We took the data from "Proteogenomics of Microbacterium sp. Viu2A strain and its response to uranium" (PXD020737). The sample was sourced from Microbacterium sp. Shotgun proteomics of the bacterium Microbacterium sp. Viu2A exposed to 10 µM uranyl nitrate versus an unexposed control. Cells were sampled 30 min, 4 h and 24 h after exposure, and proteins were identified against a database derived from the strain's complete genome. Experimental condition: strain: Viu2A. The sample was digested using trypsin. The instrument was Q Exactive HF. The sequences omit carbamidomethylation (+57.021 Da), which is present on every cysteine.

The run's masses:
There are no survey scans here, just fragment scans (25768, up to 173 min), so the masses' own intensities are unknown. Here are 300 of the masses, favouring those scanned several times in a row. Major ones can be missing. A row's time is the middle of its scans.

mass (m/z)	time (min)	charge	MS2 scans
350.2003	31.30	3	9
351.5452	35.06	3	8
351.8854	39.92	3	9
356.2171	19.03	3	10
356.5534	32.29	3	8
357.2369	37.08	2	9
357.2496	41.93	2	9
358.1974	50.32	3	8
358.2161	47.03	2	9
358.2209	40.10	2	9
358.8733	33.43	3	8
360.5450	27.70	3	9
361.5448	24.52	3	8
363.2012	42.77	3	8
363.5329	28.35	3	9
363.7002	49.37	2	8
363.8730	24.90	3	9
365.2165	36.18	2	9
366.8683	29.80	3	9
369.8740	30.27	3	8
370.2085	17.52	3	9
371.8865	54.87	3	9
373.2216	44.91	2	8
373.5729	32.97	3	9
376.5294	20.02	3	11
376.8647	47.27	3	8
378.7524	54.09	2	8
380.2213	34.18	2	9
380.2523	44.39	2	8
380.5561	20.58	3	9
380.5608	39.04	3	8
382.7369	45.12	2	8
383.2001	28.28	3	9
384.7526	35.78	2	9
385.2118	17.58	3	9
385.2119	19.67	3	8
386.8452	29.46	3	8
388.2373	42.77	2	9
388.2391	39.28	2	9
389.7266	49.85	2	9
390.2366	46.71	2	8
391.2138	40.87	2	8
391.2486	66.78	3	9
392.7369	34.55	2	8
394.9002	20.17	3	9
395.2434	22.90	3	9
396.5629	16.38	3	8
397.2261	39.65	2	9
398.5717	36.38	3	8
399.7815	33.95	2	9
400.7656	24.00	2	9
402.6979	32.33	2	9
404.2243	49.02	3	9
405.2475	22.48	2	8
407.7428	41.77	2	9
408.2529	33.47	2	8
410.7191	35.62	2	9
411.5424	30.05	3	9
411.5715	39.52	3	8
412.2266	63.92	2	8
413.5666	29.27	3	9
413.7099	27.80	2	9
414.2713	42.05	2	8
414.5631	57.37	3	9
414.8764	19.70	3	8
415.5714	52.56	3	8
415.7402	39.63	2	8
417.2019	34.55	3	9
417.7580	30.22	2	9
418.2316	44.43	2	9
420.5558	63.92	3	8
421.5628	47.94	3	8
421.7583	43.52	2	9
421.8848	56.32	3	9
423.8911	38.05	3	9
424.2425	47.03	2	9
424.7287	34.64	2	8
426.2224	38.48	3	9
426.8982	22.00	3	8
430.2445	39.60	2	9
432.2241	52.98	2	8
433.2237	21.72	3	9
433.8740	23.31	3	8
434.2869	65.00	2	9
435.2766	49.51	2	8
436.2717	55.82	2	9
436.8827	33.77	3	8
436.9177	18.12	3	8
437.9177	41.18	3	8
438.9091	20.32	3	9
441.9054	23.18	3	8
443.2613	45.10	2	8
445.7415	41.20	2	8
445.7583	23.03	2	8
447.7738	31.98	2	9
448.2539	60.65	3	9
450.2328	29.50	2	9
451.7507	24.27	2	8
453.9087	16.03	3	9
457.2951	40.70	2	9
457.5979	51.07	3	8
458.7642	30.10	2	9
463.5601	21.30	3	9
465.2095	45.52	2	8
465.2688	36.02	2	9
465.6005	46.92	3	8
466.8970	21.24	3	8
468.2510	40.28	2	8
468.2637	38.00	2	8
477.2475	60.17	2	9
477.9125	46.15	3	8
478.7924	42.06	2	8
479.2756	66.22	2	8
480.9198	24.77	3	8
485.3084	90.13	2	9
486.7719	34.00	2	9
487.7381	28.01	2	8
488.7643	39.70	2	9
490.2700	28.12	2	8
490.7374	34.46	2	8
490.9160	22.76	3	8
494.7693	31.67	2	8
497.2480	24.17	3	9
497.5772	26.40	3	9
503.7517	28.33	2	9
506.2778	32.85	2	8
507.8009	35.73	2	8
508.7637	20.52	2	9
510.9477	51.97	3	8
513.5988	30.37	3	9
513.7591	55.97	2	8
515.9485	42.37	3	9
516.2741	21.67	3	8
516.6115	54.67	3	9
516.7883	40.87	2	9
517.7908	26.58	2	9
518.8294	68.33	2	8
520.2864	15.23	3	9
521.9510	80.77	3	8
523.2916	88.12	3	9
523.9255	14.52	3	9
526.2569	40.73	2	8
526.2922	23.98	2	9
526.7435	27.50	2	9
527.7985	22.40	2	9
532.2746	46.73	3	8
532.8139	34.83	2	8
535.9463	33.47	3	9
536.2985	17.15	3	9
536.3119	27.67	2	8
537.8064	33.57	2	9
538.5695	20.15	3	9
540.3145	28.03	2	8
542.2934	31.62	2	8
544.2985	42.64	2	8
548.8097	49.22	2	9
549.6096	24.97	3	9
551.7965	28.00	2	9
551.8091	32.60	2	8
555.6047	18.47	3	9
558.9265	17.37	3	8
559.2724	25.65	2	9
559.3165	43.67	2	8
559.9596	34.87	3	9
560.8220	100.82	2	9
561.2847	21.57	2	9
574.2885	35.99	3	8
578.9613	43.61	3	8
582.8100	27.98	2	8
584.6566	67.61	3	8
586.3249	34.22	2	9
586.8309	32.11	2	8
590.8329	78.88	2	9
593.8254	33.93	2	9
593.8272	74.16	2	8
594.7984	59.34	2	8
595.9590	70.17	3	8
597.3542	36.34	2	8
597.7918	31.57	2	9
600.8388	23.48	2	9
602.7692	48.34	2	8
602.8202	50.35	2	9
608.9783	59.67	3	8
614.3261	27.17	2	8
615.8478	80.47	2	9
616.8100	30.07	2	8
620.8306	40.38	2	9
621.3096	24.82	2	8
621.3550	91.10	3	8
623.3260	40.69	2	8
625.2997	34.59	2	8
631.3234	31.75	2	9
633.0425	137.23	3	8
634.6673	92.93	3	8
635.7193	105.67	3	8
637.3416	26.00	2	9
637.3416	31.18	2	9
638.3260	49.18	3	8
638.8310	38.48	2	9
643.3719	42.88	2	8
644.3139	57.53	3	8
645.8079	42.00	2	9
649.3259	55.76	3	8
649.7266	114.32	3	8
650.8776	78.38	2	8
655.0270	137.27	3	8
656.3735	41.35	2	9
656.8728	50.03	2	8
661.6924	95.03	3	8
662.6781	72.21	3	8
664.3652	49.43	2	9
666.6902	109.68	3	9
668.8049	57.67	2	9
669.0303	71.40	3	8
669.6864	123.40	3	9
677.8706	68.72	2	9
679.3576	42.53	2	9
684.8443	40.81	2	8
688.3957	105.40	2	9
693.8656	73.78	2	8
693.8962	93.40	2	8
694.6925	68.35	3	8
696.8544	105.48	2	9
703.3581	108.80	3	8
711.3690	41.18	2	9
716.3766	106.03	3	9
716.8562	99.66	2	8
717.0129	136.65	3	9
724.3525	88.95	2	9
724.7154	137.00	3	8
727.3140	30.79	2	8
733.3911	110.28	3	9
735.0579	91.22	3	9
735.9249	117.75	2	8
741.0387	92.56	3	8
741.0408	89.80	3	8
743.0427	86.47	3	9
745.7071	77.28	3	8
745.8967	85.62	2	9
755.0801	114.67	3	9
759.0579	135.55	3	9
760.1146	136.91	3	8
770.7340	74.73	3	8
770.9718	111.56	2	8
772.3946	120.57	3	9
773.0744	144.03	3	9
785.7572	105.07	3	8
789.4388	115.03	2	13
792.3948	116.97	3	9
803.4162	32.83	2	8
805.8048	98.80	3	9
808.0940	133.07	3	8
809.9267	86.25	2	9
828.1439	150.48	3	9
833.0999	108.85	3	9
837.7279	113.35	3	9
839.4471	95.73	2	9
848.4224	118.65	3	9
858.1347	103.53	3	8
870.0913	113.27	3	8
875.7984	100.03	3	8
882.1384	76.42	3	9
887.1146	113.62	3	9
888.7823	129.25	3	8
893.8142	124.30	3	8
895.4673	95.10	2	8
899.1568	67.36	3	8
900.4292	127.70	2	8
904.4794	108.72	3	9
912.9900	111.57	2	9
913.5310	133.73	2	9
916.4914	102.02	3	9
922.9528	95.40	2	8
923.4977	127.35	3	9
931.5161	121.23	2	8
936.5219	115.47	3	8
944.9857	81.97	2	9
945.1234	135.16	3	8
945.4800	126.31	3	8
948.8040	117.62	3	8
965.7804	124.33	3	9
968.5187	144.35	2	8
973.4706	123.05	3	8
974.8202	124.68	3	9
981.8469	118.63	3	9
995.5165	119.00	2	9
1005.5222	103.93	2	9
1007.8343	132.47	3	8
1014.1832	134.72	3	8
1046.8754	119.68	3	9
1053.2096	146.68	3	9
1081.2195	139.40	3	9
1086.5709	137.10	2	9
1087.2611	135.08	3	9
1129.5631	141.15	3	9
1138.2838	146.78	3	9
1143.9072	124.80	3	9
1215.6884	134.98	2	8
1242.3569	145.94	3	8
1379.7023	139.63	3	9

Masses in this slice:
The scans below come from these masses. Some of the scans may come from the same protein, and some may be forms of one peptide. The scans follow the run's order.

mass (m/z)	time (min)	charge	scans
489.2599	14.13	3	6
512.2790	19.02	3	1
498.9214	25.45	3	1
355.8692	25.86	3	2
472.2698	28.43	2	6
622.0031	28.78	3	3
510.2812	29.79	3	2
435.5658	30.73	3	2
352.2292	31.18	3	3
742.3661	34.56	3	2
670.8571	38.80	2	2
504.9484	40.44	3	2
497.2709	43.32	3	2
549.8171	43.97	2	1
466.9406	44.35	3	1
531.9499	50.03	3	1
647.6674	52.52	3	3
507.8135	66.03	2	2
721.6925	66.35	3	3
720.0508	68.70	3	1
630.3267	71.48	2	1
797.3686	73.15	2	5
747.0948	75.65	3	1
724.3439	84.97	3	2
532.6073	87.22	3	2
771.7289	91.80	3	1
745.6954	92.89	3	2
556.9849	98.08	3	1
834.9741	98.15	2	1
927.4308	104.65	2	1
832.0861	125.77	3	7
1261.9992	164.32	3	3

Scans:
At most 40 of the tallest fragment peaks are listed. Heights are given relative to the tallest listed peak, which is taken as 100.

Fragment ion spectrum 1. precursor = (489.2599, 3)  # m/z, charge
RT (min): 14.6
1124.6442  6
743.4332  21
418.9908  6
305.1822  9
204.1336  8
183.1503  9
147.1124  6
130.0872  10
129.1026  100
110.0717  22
What each peak is: 147.11: y1 +K | 204.13: y2 +G | 305.18: y3 +T | 743.43: y7 | 129.10: y1-H2O | 130.09: y1-NH3 | 110.07: H immonium
Best hit: AKEEQHPIEVTGK
Posterior probability: 90%
Other contenders: none
From: Ketol-acid reductoisomerase (ilvC, A0ACD4B1R5, Microbacterium maritypicum)

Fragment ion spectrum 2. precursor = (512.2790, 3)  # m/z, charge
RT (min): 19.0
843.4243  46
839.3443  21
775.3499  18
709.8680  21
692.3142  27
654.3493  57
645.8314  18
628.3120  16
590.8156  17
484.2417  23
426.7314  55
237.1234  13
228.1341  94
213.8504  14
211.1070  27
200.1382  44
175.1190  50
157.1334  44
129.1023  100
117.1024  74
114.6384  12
What each peak is: 175.12: y1 +R | 426.73: y8²⁺ | 484.24: y9²⁺ +D | 654.35: y12²⁺ +QVI | 228.13: b2 +VQ | 645.83: y12-NH3²⁺ | 709.87: y13-NH3²⁺ | 211.11: b2-NH3 | 200.14: a2
Best hit: VQQVIDAAHANGRR
Posterior probability: 80%
Other contenders: VQQVLDAAHANGRR, probability 10%
The sequence fits with Ile and with Leu.
From: Ribonuclease J (rnj, A0A4Y4BDZ1, Microbacterium maritypicum)

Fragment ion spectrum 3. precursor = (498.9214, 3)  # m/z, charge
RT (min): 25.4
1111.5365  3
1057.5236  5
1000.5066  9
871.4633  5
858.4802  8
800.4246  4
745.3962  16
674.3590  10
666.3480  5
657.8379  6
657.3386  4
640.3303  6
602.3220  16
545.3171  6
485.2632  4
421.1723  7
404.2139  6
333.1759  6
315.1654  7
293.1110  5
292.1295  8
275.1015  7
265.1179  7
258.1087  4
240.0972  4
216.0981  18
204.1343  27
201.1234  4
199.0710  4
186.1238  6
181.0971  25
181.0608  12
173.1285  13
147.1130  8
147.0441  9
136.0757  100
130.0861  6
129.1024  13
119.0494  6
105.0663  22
What each peak is: 147.11: y1 +K | 204.13: y2 +G | 333.18: y3 +E | 404.21: y4 +A | 602.32: y11²⁺ | 666.35: y12²⁺ +Q | 292.13: b2 +YQ | 129.10: y1-H2O | 130.09: y1-NH3 | 186.12: y2-H2O | 315.17: y3-H2O | 871.46: y8-H2O | 657.34: y12-H2O²⁺ | 657.84: y12-NH3²⁺ | 275.10: b2-NH3 | 173.13: int(SI-CO) | 201.12: int(SI) | 240.10: int(AEG-H2O) | 258.11: int(AEG) | 136.08: Y immonium
Best hit: YQSINRETVAEGK
Posterior probability: 99%
Other contenders: none
From: DNA-directed RNA polymerase subunit beta' (rpoC, A0A4Y4B5L0, Microbacterium maritypicum)
Looks chimeric with: SQYEQLAEQNRK/3 at m/z 498.58, with 216.10: b2 | 545.32: y4 | 674.36: y5 | 745.40: y6 | 858.48: y7

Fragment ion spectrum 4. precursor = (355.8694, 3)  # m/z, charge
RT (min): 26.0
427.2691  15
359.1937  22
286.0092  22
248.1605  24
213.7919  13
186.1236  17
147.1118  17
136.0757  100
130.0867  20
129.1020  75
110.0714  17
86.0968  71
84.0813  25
What each peak is: 147.11: y1 +K | 248.16: y2 +T | 186.12: b2 +GK | 427.27: b5 +IGA | 129.10: y1-H2O | 130.09: y1-NH3 | 359.19: y3-H2O | 84.08: K-NH3 immonium | 86.10: L/I immonium | 136.08: Y immonium
Best hit: GKIGAYVETK
Posterior probability: 90%
Other contenders: none
From: Bifunctional protein GlmU (glmU, A0AAD3ZY69, Microbacterium maritypicum)

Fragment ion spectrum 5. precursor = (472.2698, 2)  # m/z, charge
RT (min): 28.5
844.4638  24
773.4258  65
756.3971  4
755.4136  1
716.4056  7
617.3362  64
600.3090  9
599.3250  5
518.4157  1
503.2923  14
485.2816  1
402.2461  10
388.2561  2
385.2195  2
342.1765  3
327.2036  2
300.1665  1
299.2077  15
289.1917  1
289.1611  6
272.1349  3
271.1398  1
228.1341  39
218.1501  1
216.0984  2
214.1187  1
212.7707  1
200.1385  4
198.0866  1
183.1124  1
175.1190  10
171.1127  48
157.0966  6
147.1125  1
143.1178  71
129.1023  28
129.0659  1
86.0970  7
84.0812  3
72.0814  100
What each peak is: 175.12: y1 +R | 289.16: y2 +N | 402.25: y3 +L | 503.29: y4 +T | 617.34: y5 +N | 716.41: y6 +V | 773.43: y7 +G | 844.46: y8 +A | 171.11: b2 +VA | 228.13: b3 +G | 327.20: b4 +V | 272.13: y2-NH3 | 385.22: y3-NH3 | 485.28: y4-H2O | 599.33: y5-H2O | 600.31: y5-NH3 | 300.17: y5-H2O²⁺ | 755.41: y7-H2O | 756.40: y7-NH3 | 143.12: a2 | 200.14: a3 | 299.21: a4 | 129.07: int(AG) | 129.10: int(GV-CO) | 157.10: int(GV) | 198.09: int(NT-H2O) | 214.12: int(VN) | 216.10: int(NT) | 271.14: int(GVN) | 342.18: int(AGVN) | 72.08: V immonium | 86.10: L/I immonium
Best hit: VAGVNTLNR
Posterior probability: 99%
Other contenders: none
From: 50S ribosomal protein L23 (rplW, A0ACD4B480, Microbacterium maritypicum)

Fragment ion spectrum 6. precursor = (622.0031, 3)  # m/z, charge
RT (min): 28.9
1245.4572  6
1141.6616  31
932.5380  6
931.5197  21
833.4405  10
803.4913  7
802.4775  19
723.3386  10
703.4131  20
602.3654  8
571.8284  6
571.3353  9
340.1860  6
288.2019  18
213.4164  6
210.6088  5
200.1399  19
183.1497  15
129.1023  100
Against scan 1, the neutral mass is about 398.23 Da heavier. Moved by the same mass: that scan's y2 to 602.37 (y5 here), y3 to 703.41 (y6 here), y7 to 1141.66 (y10 here).
What each peak is: 288.20: y2 +LR | 602.37: y5 +GKE | 703.41: y6 +T | 802.48: y7 +V | 931.52: y8 +E | 1141.66: y10 +PI | 571.34: y10²⁺ | 200.14: b2 +AK | 723.34: b6 | 340.19: int(PIE)
Best hit: AKEEQHPIEVTGKELR
Posterior probability: 90%
Other contenders: none
From: Ketol-acid reductoisomerase (ilvC, A0ACD4B1R5, Microbacterium maritypicum)

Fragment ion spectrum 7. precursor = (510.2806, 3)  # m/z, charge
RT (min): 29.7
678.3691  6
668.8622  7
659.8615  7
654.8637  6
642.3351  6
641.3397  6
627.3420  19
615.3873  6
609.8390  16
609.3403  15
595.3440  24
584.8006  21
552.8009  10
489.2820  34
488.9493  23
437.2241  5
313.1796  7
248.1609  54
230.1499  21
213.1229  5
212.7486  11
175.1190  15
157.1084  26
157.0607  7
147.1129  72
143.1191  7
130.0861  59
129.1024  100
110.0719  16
What each peak is: 147.11: y1 +K | 248.16: y2 +T | 313.18: b6²⁺ | 584.80: b11²⁺ | 641.34: b12²⁺ +I | 129.10: y1-H2O | 130.09: y1-NH3 | 230.15: y2-H2O | 488.95: parent-CH4SO³⁺ | 489.28: parent-CH4SO³⁺ M+1
Best hit: RPASGRPELM[Oxidation]GITK
Posterior probability: 90%
Other contenders: none
From: DNA-directed RNA polymerase subunit beta' (rpoC, A0A4Y4B5L0, Microbacterium maritypicum)

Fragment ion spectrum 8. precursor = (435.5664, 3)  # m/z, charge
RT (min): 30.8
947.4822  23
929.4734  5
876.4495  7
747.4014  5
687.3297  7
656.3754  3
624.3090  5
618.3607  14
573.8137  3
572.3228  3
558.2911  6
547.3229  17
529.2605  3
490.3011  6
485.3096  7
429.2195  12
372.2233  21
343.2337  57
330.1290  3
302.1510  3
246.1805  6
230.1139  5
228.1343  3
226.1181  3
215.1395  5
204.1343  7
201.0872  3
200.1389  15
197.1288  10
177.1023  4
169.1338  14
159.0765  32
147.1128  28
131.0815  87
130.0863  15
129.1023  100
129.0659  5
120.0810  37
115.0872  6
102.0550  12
What each peak is: 147.11: y1 +K | 246.18: y2 +V | 343.23: y3 +P | 490.30: y4 +F | 547.32: y5 +G | 618.36: y6 +A | 747.40: y7 +E | 876.45: y8 +E | 947.48: y9 +A | 573.81: y11²⁺ +AK | 159.08: b2 +SA | 230.11: b3 +A | 558.29: b6 +KAE | 687.33: b7 +E | 129.10: y1-H2O | 130.09: y1-NH3 | 929.47: y9-H2O | 131.08: a2 | 129.07: int(AG) | 169.13: int(PV-CO) | 197.13: int(PV) | 200.14: int(AK) | 201.09: int(AE) | 302.15: int(GFP) | 330.13: int(AEE) | 102.06: E immonium | 120.08: F immonium
Best hit: SAAKAEEAGFPVK
Posterior probability: 99%
Other contenders: none
From: Ketol-acid reductoisomerase (ilvC, A0ACD4B1R5, Microbacterium maritypicum)

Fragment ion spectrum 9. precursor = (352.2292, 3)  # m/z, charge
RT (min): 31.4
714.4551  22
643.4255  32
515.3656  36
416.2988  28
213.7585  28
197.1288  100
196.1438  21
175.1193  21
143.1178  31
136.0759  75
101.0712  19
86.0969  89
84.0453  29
What each peak is: 416.30: y3 +IRK | 515.37: y4 +V | 643.43: y5 +Q | 714.46: y6 +A | 101.07: a1 | 84.05: Q-NH3 immonium | 86.10: L/I immonium
Best hit: QIVAQVIRK
Posterior probability: 99%
Other contenders: none
From: DNA topoisomerase (ATP-hydrolyzing) (F6W70_08895, A0AAD3X5T5, Microbacterium maritypicum)

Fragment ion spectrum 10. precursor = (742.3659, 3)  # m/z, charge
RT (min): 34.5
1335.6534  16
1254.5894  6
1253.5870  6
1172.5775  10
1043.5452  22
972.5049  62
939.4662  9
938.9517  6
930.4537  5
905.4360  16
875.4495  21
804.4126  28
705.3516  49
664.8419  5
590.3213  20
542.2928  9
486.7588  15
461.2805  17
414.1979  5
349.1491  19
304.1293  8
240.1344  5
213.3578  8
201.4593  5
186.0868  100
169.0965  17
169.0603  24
What each peak is: 461.28: y4 | 590.32: y5 +E | 705.35: y6 +D | 804.41: y7 +V | 875.45: y8 +A | 972.50: y9 +P | 486.76: y9²⁺ | 1043.55: y10 +A | 1172.58: y11 +E | 1335.65: y12 +Y | 186.09: b2 +AN | 349.15: b3 +Y | 1253.59: b11 | 930.45: y17-NH3²⁺ | 169.06: b2-NH3 | 169.10: int(AP) | 240.13: int(APA) | 414.20: int(PTSQ) | 542.29: int(PTSQK) | 1254.59: b11 M+1
Best hit: ANYPTSQKYEAPAVDETRGK
Posterior probability: 99%
Other contenders: none
From: Xylose transport system permease protein XylH (MLI01_25330, A0A4Y4B780, Microbacterium maritypicum)

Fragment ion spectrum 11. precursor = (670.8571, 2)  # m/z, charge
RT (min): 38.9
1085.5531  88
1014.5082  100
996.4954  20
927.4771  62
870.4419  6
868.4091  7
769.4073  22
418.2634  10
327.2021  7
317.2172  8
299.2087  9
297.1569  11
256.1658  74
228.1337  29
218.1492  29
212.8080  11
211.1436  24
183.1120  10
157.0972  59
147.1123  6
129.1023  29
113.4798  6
What each peak is: 147.11: y1 +K | 218.15: y2 +A | 317.22: y3 +V | 418.26: y4 +T | 769.41: y7 +TSY | 927.48: y9 +GT | 1014.51: y10 +S | 1085.55: y11 +A | 157.10: b2 +VG | 256.17: b3 +V | 327.20: b4 +A | 299.21: y3-H2O | 996.50: y10-H2O | 129.10: a2 | 228.13: int(GVA)
Best hit: VGVASGTTSYTVAK
Posterior probability: 99%
Other contenders: none
From: Amino acid ABC transporter substrate-binding protein (F6W70_00125, A0A4Y4B4Z8, Microbacterium maritypicum)

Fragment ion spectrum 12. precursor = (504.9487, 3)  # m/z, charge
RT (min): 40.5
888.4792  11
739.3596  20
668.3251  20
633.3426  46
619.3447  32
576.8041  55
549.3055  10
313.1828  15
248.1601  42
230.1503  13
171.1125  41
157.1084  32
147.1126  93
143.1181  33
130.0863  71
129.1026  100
Against scan 7, the neutral mass is about 16.00 Da lighter. Recurring here: that scan's b6²⁺, y1 and y2. Moved by the same mass, divided by the ion's charge: scan 7's b11²⁺ to 576.80, b12²⁺ to 633.34.
What each peak is: 147.11: y1 +K | 248.16: y2 +T | 549.31: y5 +MGI | 888.48: y8 +PEL | 313.18: b6²⁺ | 576.80: b11²⁺ | 633.34: b12²⁺ +I | 129.10: y1-H2O | 130.09: y1-NH3 | 230.15: y2-H2O | 143.12: int(GI-CO) | 171.11: int(GI)
Best hit: RPASGRPELMGITK
Posterior probability: 90%
Other contenders: none
From: DNA-directed RNA polymerase subunit beta' (rpoC, A0A4Y4B5L0, Microbacterium maritypicum)

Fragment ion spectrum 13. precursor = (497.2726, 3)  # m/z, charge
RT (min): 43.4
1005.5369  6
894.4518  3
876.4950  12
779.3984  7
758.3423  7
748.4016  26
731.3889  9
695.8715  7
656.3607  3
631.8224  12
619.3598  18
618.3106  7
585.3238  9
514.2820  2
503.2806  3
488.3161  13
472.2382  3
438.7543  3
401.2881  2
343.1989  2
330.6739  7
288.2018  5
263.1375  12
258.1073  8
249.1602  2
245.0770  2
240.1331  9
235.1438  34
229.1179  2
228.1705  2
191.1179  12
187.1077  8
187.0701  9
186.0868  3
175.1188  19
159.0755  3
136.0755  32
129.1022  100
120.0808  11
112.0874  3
What each peak is: 175.12: y1 +R | 288.20: y2 +I | 401.29: y3 +L | 488.32: y4 +S | 619.36: y5 +M | 748.40: y6 +E | 876.50: y7 +K | 438.75: y7²⁺ | 1005.54: y8 +E | 631.82: y11²⁺ +DAA | 695.87: y12²⁺ +K | 228.17: b2 +VK | 343.20: b3 +D | 258.11: int(DAA) | 112.09: R-NH3 immonium
Best hit: VKDAAEKEMSLIR
Posterior probability: 99%
Other contenders: none
From: DNA-directed RNA polymerase subunit beta' (rpoC, A0A4Y4B5L0, Microbacterium maritypicum)

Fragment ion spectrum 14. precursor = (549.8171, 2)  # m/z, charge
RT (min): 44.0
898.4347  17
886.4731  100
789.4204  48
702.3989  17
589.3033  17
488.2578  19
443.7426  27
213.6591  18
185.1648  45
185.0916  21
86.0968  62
What each peak is: 488.26: y4 | 589.30: y5 +T | 789.42: y7 +SL | 886.47: y8 +P | 443.74: y8²⁺ | 185.16: a2 | 185.09: int(PS) | 86.10: L/I immonium
Best hit: VIPSLTNQAR
Posterior probability: 99%
Other contenders: none
From: Integral membrane protein (MLI01_28290, A0A4Y4BC79, Microbacterium maritypicum)

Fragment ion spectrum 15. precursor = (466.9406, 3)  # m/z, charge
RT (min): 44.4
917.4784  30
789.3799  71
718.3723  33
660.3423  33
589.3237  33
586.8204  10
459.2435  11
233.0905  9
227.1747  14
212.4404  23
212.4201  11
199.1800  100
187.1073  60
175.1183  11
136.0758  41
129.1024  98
What each peak is: 175.12: y1 +R | 660.34: y7 | 789.38: y8 +E | 917.48: y9 +K | 459.24: y9²⁺ | 586.82: y12²⁺ +AAL | 227.17: b2 +II | 199.18: a2
Best hit: IIAALKEASGNGVR
Posterior probability: 90%
Other contenders: none
From: Ribonuclease J (rnj, A0A4Y4BDZ1, Microbacterium maritypicum)

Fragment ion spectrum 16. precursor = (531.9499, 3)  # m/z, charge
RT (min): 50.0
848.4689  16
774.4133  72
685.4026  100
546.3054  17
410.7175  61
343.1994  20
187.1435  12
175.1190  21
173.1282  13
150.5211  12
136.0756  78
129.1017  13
What each peak is: 175.12: y1 +R | 410.72: y7²⁺ | 546.31: b4 | 774.41: b6 +ID
Best hit: REFIIDSSDRLSR
Posterior probability: 90%
Other contenders: none
From: DNA topoisomerase (ATP-hydrolyzing) (F6W70_08895, A0AAD3X5T5, Microbacterium maritypicum)

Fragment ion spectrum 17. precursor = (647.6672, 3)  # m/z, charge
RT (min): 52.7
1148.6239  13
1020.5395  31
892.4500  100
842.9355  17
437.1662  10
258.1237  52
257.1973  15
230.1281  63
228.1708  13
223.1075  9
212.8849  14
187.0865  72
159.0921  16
What each peak is: 892.45: y7 | 1020.54: y8 +K | 1148.62: y9 +K | 258.12: b2 +AW | 230.13: a2 | 228.17: int(VK) | 257.20: int(KK) | 437.17: int(SYGE) | 159.09: W immonium
Best hit: AWSYGEVKKPETINYR
Posterior probability: 90%
Other contenders: none
From: DNA-directed RNA polymerase subunit beta' (rpoC, A0A4Y4B5L0, Microbacterium maritypicum)

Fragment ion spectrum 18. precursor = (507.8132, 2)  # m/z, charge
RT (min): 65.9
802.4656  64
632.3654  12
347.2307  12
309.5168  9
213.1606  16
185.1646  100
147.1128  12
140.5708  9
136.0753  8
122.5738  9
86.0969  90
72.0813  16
What each peak is: 147.11: y1 +K | 347.23: y3 +SI | 632.37: y6 +GVE | 802.47: y8 +GL | 213.16: b2 +LV | 185.16: a2 | 72.08: V immonium | 86.10: L/I immonium
Best hit: LVGLGVESIK
Posterior probability: 90%
Other contenders: none
From: DNA-directed RNA polymerase subunit beta' (rpoC, A0A4Y4B5L0, Microbacterium maritypicum)

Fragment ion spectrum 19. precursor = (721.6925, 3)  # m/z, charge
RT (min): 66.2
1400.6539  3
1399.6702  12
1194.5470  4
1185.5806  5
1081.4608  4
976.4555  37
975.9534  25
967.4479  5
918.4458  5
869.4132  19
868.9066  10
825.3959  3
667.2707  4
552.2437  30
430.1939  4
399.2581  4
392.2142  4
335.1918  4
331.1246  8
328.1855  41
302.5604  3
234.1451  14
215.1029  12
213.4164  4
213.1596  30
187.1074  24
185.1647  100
What each peak is: 234.15: y2 +SK | 335.19: y3 +T | 392.21: y4 +G | 552.24: y5 +C | 667.27: y6 +D | 1081.46: y9 +REE | 1194.55: y10 +I | 825.40: y14²⁺ | 868.91: y15²⁺ +S | 918.45: y16²⁺ +V | 975.95: y17²⁺ +D | 213.16: b2 +LV | 328.19: b3 +D | 967.45: y17-NH3²⁺ | 185.16: a2 | 187.11: int(VS) | 215.10: int(VD) | 331.12: int(SQD) | 430.19: int(DVSQ) | 869.41: y15²⁺ M+1 | 976.46: y17²⁺ M+1
Best hit: LVDVSQDVIIREEDCGTSK
Posterior probability: 99%
Other contenders: none
From: DNA-directed RNA polymerase subunit beta' (rpoC, A0A4Y4B5L0, Microbacterium maritypicum)

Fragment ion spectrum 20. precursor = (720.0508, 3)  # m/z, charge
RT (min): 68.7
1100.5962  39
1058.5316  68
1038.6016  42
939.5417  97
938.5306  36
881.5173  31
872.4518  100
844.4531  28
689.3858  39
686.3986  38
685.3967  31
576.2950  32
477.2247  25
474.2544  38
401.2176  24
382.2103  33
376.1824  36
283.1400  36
What each peak is: 376.18: y4 | 477.22: y5 +T | 576.30: y6 +V | 689.39: y7 +I | 1100.60: y11 | 872.45: b8 | 1058.53: b10 +VS | 844.45: a8
Best hit: TLRDSGLEVSPSQVIVTN[Deamidated]GGK
Posterior probability: 85%
Other contenders: none
From: Aminotransferase (F6W70_03125, A0AAD3ZZ84, Microbacterium maritypicum)

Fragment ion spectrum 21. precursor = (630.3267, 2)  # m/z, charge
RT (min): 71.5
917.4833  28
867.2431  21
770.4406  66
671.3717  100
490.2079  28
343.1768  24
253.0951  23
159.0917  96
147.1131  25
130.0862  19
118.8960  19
What each peak is: 147.11: y1 +K | 671.37: y7 | 770.44: y8 +V | 917.48: y9 +M[Oxidation] | 343.18: b3 +VGW | 490.21: b4 +M[Oxidation] | 130.09: y1-NH3 | 159.09: W immonium
Best hit: VGWM[Oxidation]VGPADAIK
Posterior probability: 90%
Other contenders: none
From: Aminotransferase (F6W70_03125, A0AAD3ZZ84, Microbacterium maritypicum)

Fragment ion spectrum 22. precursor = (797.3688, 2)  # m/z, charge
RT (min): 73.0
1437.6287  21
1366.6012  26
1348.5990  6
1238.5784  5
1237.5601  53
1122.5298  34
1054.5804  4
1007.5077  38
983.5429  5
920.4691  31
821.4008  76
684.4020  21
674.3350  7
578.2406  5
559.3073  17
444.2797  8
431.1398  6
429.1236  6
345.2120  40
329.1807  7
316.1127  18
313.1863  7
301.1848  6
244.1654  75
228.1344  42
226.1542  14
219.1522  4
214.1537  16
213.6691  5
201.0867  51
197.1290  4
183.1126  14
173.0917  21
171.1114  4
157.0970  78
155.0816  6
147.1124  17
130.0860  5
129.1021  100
What each peak is: 147.11: y1 +K | 244.17: y2 +P | 345.21: y3 +T | 444.28: y4 +V | 559.31: y5 +D | 674.34: y6 +D | 821.40: y7 +F | 920.47: y8 +V | 1007.51: y9 +S | 1122.53: y10 +D | 1237.56: y11 +D | 1366.60: y12 +E | 1437.63: y13 +A | 157.10: b2 +GV | 228.13: b3 +A | 130.09: y1-NH3 | 226.15: y2-H2O | 1348.60: y12-H2O | 129.10: a2 | 171.11: int(VA) | 173.09: int(AE-CO) | 201.09: int(AE) | 316.11: int(AED) | 431.14: int(AEDD)
Best hit: GVAEDDSVFDDVTPK
Posterior probability: 99%
Other contenders: none
From: Ribonuclease J (rnj, A0A4Y4BDZ1, Microbacterium maritypicum)

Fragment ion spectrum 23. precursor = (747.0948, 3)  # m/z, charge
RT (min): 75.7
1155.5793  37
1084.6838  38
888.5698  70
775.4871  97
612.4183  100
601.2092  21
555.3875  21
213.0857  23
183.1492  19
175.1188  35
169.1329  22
What each peak is: 175.12: y1 +R | 612.42: y5 | 775.49: y6 +Y | 888.57: y7 +I | 1084.68: y9 +PV | 555.39: b5 | 1155.58: b11 | 213.09: int(PD) | 601.21: int(PDSGDE)
Best hit: KVILTPDSGDEPVIYPVLKR
Posterior probability: 90%
Other contenders: none
From: DNA-directed RNA polymerase subunit beta' (rpoC, A0A4Y4B5L0, Microbacterium maritypicum)

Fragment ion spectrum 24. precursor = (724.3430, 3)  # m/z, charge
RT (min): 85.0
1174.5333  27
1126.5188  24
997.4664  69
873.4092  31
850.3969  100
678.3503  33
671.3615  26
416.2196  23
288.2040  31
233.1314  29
What each peak is: 416.22: y4 | 678.35: y6 +YV | 850.40: y8 +GD | 997.47: y9 +F | 1126.52: y10 +E | 671.36: b5 | 873.41: b7 +SD | 1174.53: b10 +TAE
Best hit: QRWSISDTAEFGDYVSGPR
Posterior probability: 90%
Other contenders: none
From: Ketol-acid reductoisomerase (ilvC, A0ACD4B1R5, Microbacterium maritypicum)

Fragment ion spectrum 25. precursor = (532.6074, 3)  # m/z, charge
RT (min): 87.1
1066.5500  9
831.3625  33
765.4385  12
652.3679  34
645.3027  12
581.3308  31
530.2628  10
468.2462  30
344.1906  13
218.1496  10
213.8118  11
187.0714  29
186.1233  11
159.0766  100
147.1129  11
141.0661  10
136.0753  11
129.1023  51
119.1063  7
What each peak is: 147.11: y1 +K | 218.15: y2 +A | 468.25: y4 +SY | 581.33: y5 +L | 652.37: y6 +A | 1066.55: y9 +WDL | 187.07: b2 +DA | 530.26: b6 | 831.36: b8 +WD | 129.10: y1-H2O | 159.08: a2 | 186.12: int(GK) | 344.19: int(ASGK) | 136.08: Y immonium
Best hit: DASGKAWDLALSYAK
Posterior probability: 99%
Other contenders: none
From: Ketol-acid reductoisomerase (ilvC, A0ACD4B1R5, Microbacterium maritypicum)

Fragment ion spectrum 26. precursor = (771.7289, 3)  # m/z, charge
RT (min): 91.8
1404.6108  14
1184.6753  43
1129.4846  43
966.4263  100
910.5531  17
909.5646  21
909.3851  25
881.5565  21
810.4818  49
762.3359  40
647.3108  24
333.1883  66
What each peak is: 333.19: y3 +GTR | 647.31: y6 +QAD | 762.34: y7 +D | 966.43: y9 +GF | 1129.48: y10 +Y | 1404.61: y13 +FGA | 810.48: b7 | 1184.68: b11
Best hit: LLVRDNVVFGAYGFDQADGTR
Posterior probability: 90%
Other contenders: none
From: FAD-binding protein (NMQ05_03100, A0ACD4B7N3, Microbacterium maritypicum)

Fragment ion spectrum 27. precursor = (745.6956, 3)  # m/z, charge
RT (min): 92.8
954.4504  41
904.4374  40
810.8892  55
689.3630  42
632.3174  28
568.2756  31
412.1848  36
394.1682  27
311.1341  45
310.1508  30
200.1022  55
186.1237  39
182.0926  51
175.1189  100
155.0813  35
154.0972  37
What each peak is: 175.12: y1 +R | 568.28: y4 +TYE | 632.32: y10²⁺ | 810.89: y13²⁺ +EDL | 954.45: y15²⁺ +TW | 200.10: b2 +QA | 182.09: b2-H2O | 310.15: b3-H2O | 311.13: b3-NH3 | 412.18: b4-NH3
Best hit: QAQTWEDLPAEIRETYER
Posterior probability: 90%
Other contenders: none
From: Fe-S cluster assembly protein SufB (MLI01_27390, A0A4Y4BBX2, Microbacterium maritypicum)

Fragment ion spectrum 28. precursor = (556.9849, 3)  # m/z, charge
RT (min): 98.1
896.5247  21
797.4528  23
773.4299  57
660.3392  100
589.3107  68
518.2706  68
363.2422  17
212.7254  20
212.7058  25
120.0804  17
What each peak is: 518.27: y5 | 589.31: y6 +A | 660.34: y7 +A | 773.43: y8 +L | 797.45: b8 | 896.52: b9 +V
Best hit: TGNNLAIIVLAAGQGTR
Posterior probability: 90%
Other contenders: none
From: Bifunctional protein GlmU (glmU, A0AAD3ZY69, Microbacterium maritypicum)

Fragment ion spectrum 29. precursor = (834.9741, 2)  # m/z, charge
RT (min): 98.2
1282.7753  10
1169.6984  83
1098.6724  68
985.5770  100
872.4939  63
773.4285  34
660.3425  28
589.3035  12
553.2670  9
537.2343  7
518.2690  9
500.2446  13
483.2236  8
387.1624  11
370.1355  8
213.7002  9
The same neutral mass as scan 28, at another charge and at about the same time. Shared peaks include that scan's y5, y6, y7 and y8.
What each peak is: 518.27: y5 | 589.30: y6 +A | 660.34: y7 +A | 773.43: y8 +L | 872.49: y9 +V | 985.58: y10 +I | 1098.67: y11 +I | 1169.70: y12 +A | 1282.78: y13 +L | 387.16: b4 | 500.24: b5 +L | 370.14: b4-NH3 | 483.22: b5-NH3 | 553.27: b6-H2O
Best hit: TGNNLAIIVLAAGQGTR
Posterior probability: 99%
Other contenders: none
From: Bifunctional protein GlmU (glmU, A0AAD3ZY69, Microbacterium maritypicum)

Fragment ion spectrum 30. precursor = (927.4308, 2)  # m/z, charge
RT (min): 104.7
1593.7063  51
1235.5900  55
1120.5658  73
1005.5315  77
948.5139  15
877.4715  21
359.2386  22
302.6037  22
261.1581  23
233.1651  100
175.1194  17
What each peak is: 175.12: y1 +R | 359.24: y3 +AL | 877.47: y7 | 948.51: y8 +A | 1005.53: y9 +G | 1120.57: y10 +N[Deamidated] | 1235.59: y11 +D | 1593.71: y14 +DDQ | 261.16: b2 +FI | 233.17: a2
Best hit: FIDDQDN[Deamidated]GAEEFLALR
Posterior probability: 99%
Other contenders: none
From: Ketol-acid reductoisomerase (ilvC, A0ACD4B1R5, Microbacterium maritypicum)

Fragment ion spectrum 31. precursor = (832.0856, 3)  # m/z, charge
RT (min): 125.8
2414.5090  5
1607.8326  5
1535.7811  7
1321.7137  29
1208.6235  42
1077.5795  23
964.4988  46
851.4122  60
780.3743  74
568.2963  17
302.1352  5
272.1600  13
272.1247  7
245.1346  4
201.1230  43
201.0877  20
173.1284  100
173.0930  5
What each peak is: 568.30: y4 | 780.37: y6 +PD | 851.41: y7 +A | 964.50: y8 +L | 1077.58: y9 +I | 1208.62: y10 +M | 1321.71: y11 +I | 1535.78: y13 +DV | 201.12: b2 +TV | 272.16: b3 +A | 173.13: a2 | 173.09: int(AT) | 201.09: int(AE) | 272.12: int(AEA) | 302.14: int(EAT)
Best hit: TVAEATEWADVIMILAPDQHQR
Posterior probability: 90%
Other contenders: none
From: Ketol-acid reductoisomerase (ilvC, A0ACD4B1R5, Microbacterium maritypicum)

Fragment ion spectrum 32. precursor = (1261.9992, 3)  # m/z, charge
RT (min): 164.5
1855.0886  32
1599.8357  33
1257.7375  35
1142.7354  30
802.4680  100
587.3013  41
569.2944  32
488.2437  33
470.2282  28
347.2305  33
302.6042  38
What each peak is: 347.23: y3 +SIK | 802.47: y8 | 1142.74: y11 +KLV | 1257.74: y12 +D | 488.24: b5 | 587.30: b6 +V | 470.23: b5-H2O | 569.29: b6-H2O
Best hit: TLASDVVNESGEVLASAGDDVGDVLIDKLVGLGVESIK
Posterior probability: 60%
Other contenders: none
From: DNA-directed RNA polymerase subunit beta' (rpoC, A0A4Y4B5L0, Microbacterium maritypicum), if the peptide is right

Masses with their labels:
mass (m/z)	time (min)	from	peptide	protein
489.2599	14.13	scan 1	AKEEQHPIEVTGK	ilvC
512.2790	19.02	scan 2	VQQVIDAAHANGRR (I or L uncertain)	rnj
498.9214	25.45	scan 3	YQSINRETVAEGK	rpoC
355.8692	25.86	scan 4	GKIGAYVETK	glmU
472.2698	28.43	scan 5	VAGVNTLNR	rplW
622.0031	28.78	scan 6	AKEEQHPIEVTGKELR	ilvC
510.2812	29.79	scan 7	RPASGRPELM[Oxidation]GITK	rpoC
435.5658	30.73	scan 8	SAAKAEEAGFPVK	ilvC
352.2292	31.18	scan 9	QIVAQVIRK	DNA topoisomerase (ATP-hydrolyzing) (A0AAD3X5T5)
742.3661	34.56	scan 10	ANYPTSQKYEAPAVDETRGK	Xylose transport system permease protein XylH (A0A4Y4B780)
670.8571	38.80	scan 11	VGVASGTTSYTVAK	Amino acid ABC transporter substrate-binding protein (A0A4Y4B4Z8)
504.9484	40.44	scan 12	RPASGRPELMGITK	rpoC
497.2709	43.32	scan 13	VKDAAEKEMSLIR	rpoC
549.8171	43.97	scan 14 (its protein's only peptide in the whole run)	VIPSLTNQAR	Integral membrane protein (A0A4Y4BC79) (rests on one peptide)
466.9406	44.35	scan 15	IIAALKEASGNGVR	rnj
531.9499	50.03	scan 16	REFIIDSSDRLSR	DNA topoisomerase (ATP-hydrolyzing) (A0AAD3X5T5)
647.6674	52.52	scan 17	AWSYGEVKKPETINYR	rpoC
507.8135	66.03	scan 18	LVGLGVESIK	rpoC
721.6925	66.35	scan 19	LVDVSQDVIIREEDCGTSK	rpoC
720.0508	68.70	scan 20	TLRDSGLEVSPSQVIVTN[Deamidated]GGK	Aminotransferase (A0AAD3ZZ84)
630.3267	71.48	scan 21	VGWM[Oxidation]VGPADAIK	Aminotransferase (A0AAD3ZZ84)
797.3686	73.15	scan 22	GVAEDDSVFDDVTPK	rnj
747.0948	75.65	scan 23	KVILTPDSGDEPVIYPVLKR	rpoC
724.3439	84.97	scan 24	QRWSISDTAEFGDYVSGPR	ilvC
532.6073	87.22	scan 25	DASGKAWDLALSYAK	ilvC
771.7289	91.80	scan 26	LLVRDNVVFGAYGFDQADGTR	FAD-binding protein (A0ACD4B7N3)
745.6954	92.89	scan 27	QAQTWEDLPAEIRETYER	Fe-S cluster assembly protein SufB (A0A4Y4BBX2)
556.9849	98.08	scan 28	TGNNLAIIVLAAGQGTR	glmU
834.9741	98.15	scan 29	TGNNLAIIVLAAGQGTR	glmU
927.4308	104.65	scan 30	FIDDQDN[Deamidated]GAEEFLALR	ilvC
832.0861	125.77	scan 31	TVAEATEWADVIMILAPDQHQR	ilvC
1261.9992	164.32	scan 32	TLASDVVNESGEVLASAGDDVGDVLIDKLVGLGVESIK (uncertain)	rpoC, if the peptide is right

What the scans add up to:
- Scans 1, 6, 8, 24, 25, 30 and 31: 7 peptides of Ketol-acid reductoisomerase (ilvC, A0ACD4B1R5, Microbacterium maritypicum). These scans cover residues 54-88, 157-171, 248-266 and 292-323 of its 342 residues.
- Scans 2, 15 and 22: 3 peptides of Ribonuclease J (rnj, A0A4Y4BDZ1, Microbacterium maritypicum). These scans cover residues 245-258 and 496-524 of its 558 residues.
- Scans 3, 7, 12, 13, 17, 18, 19 and 23: 7 peptides of DNA-directed RNA polymerase subunit beta' (rpoC, A0A4Y4B5L0, Microbacterium maritypicum). These scans cover residues 22-37, 197-209, 860-878, 935-944, 1048-1067 and 1159-1185 of its 1291 residues. Scan 32 may belong here too.
- Scans 4, 28 and 29: 2 peptides of Bifunctional protein GlmU (glmU, A0AAD3ZY69, Microbacterium maritypicum). These scans cover residues 2-18 and 348-357 of its 476 residues.
- Scans 9 and 16: 2 peptides of DNA topoisomerase (ATP-hydrolyzing) (F6W70_08895, A0AAD3X5T5, Microbacterium maritypicum). These scans cover residues 405-413 and 690-702 of its 707 residues.
- Scans 20 and 21: 2 peptides of Aminotransferase (F6W70_03125, A0AAD3ZZ84, Microbacterium maritypicum). These scans cover residues 85-105 and 251-262 of its 399 residues.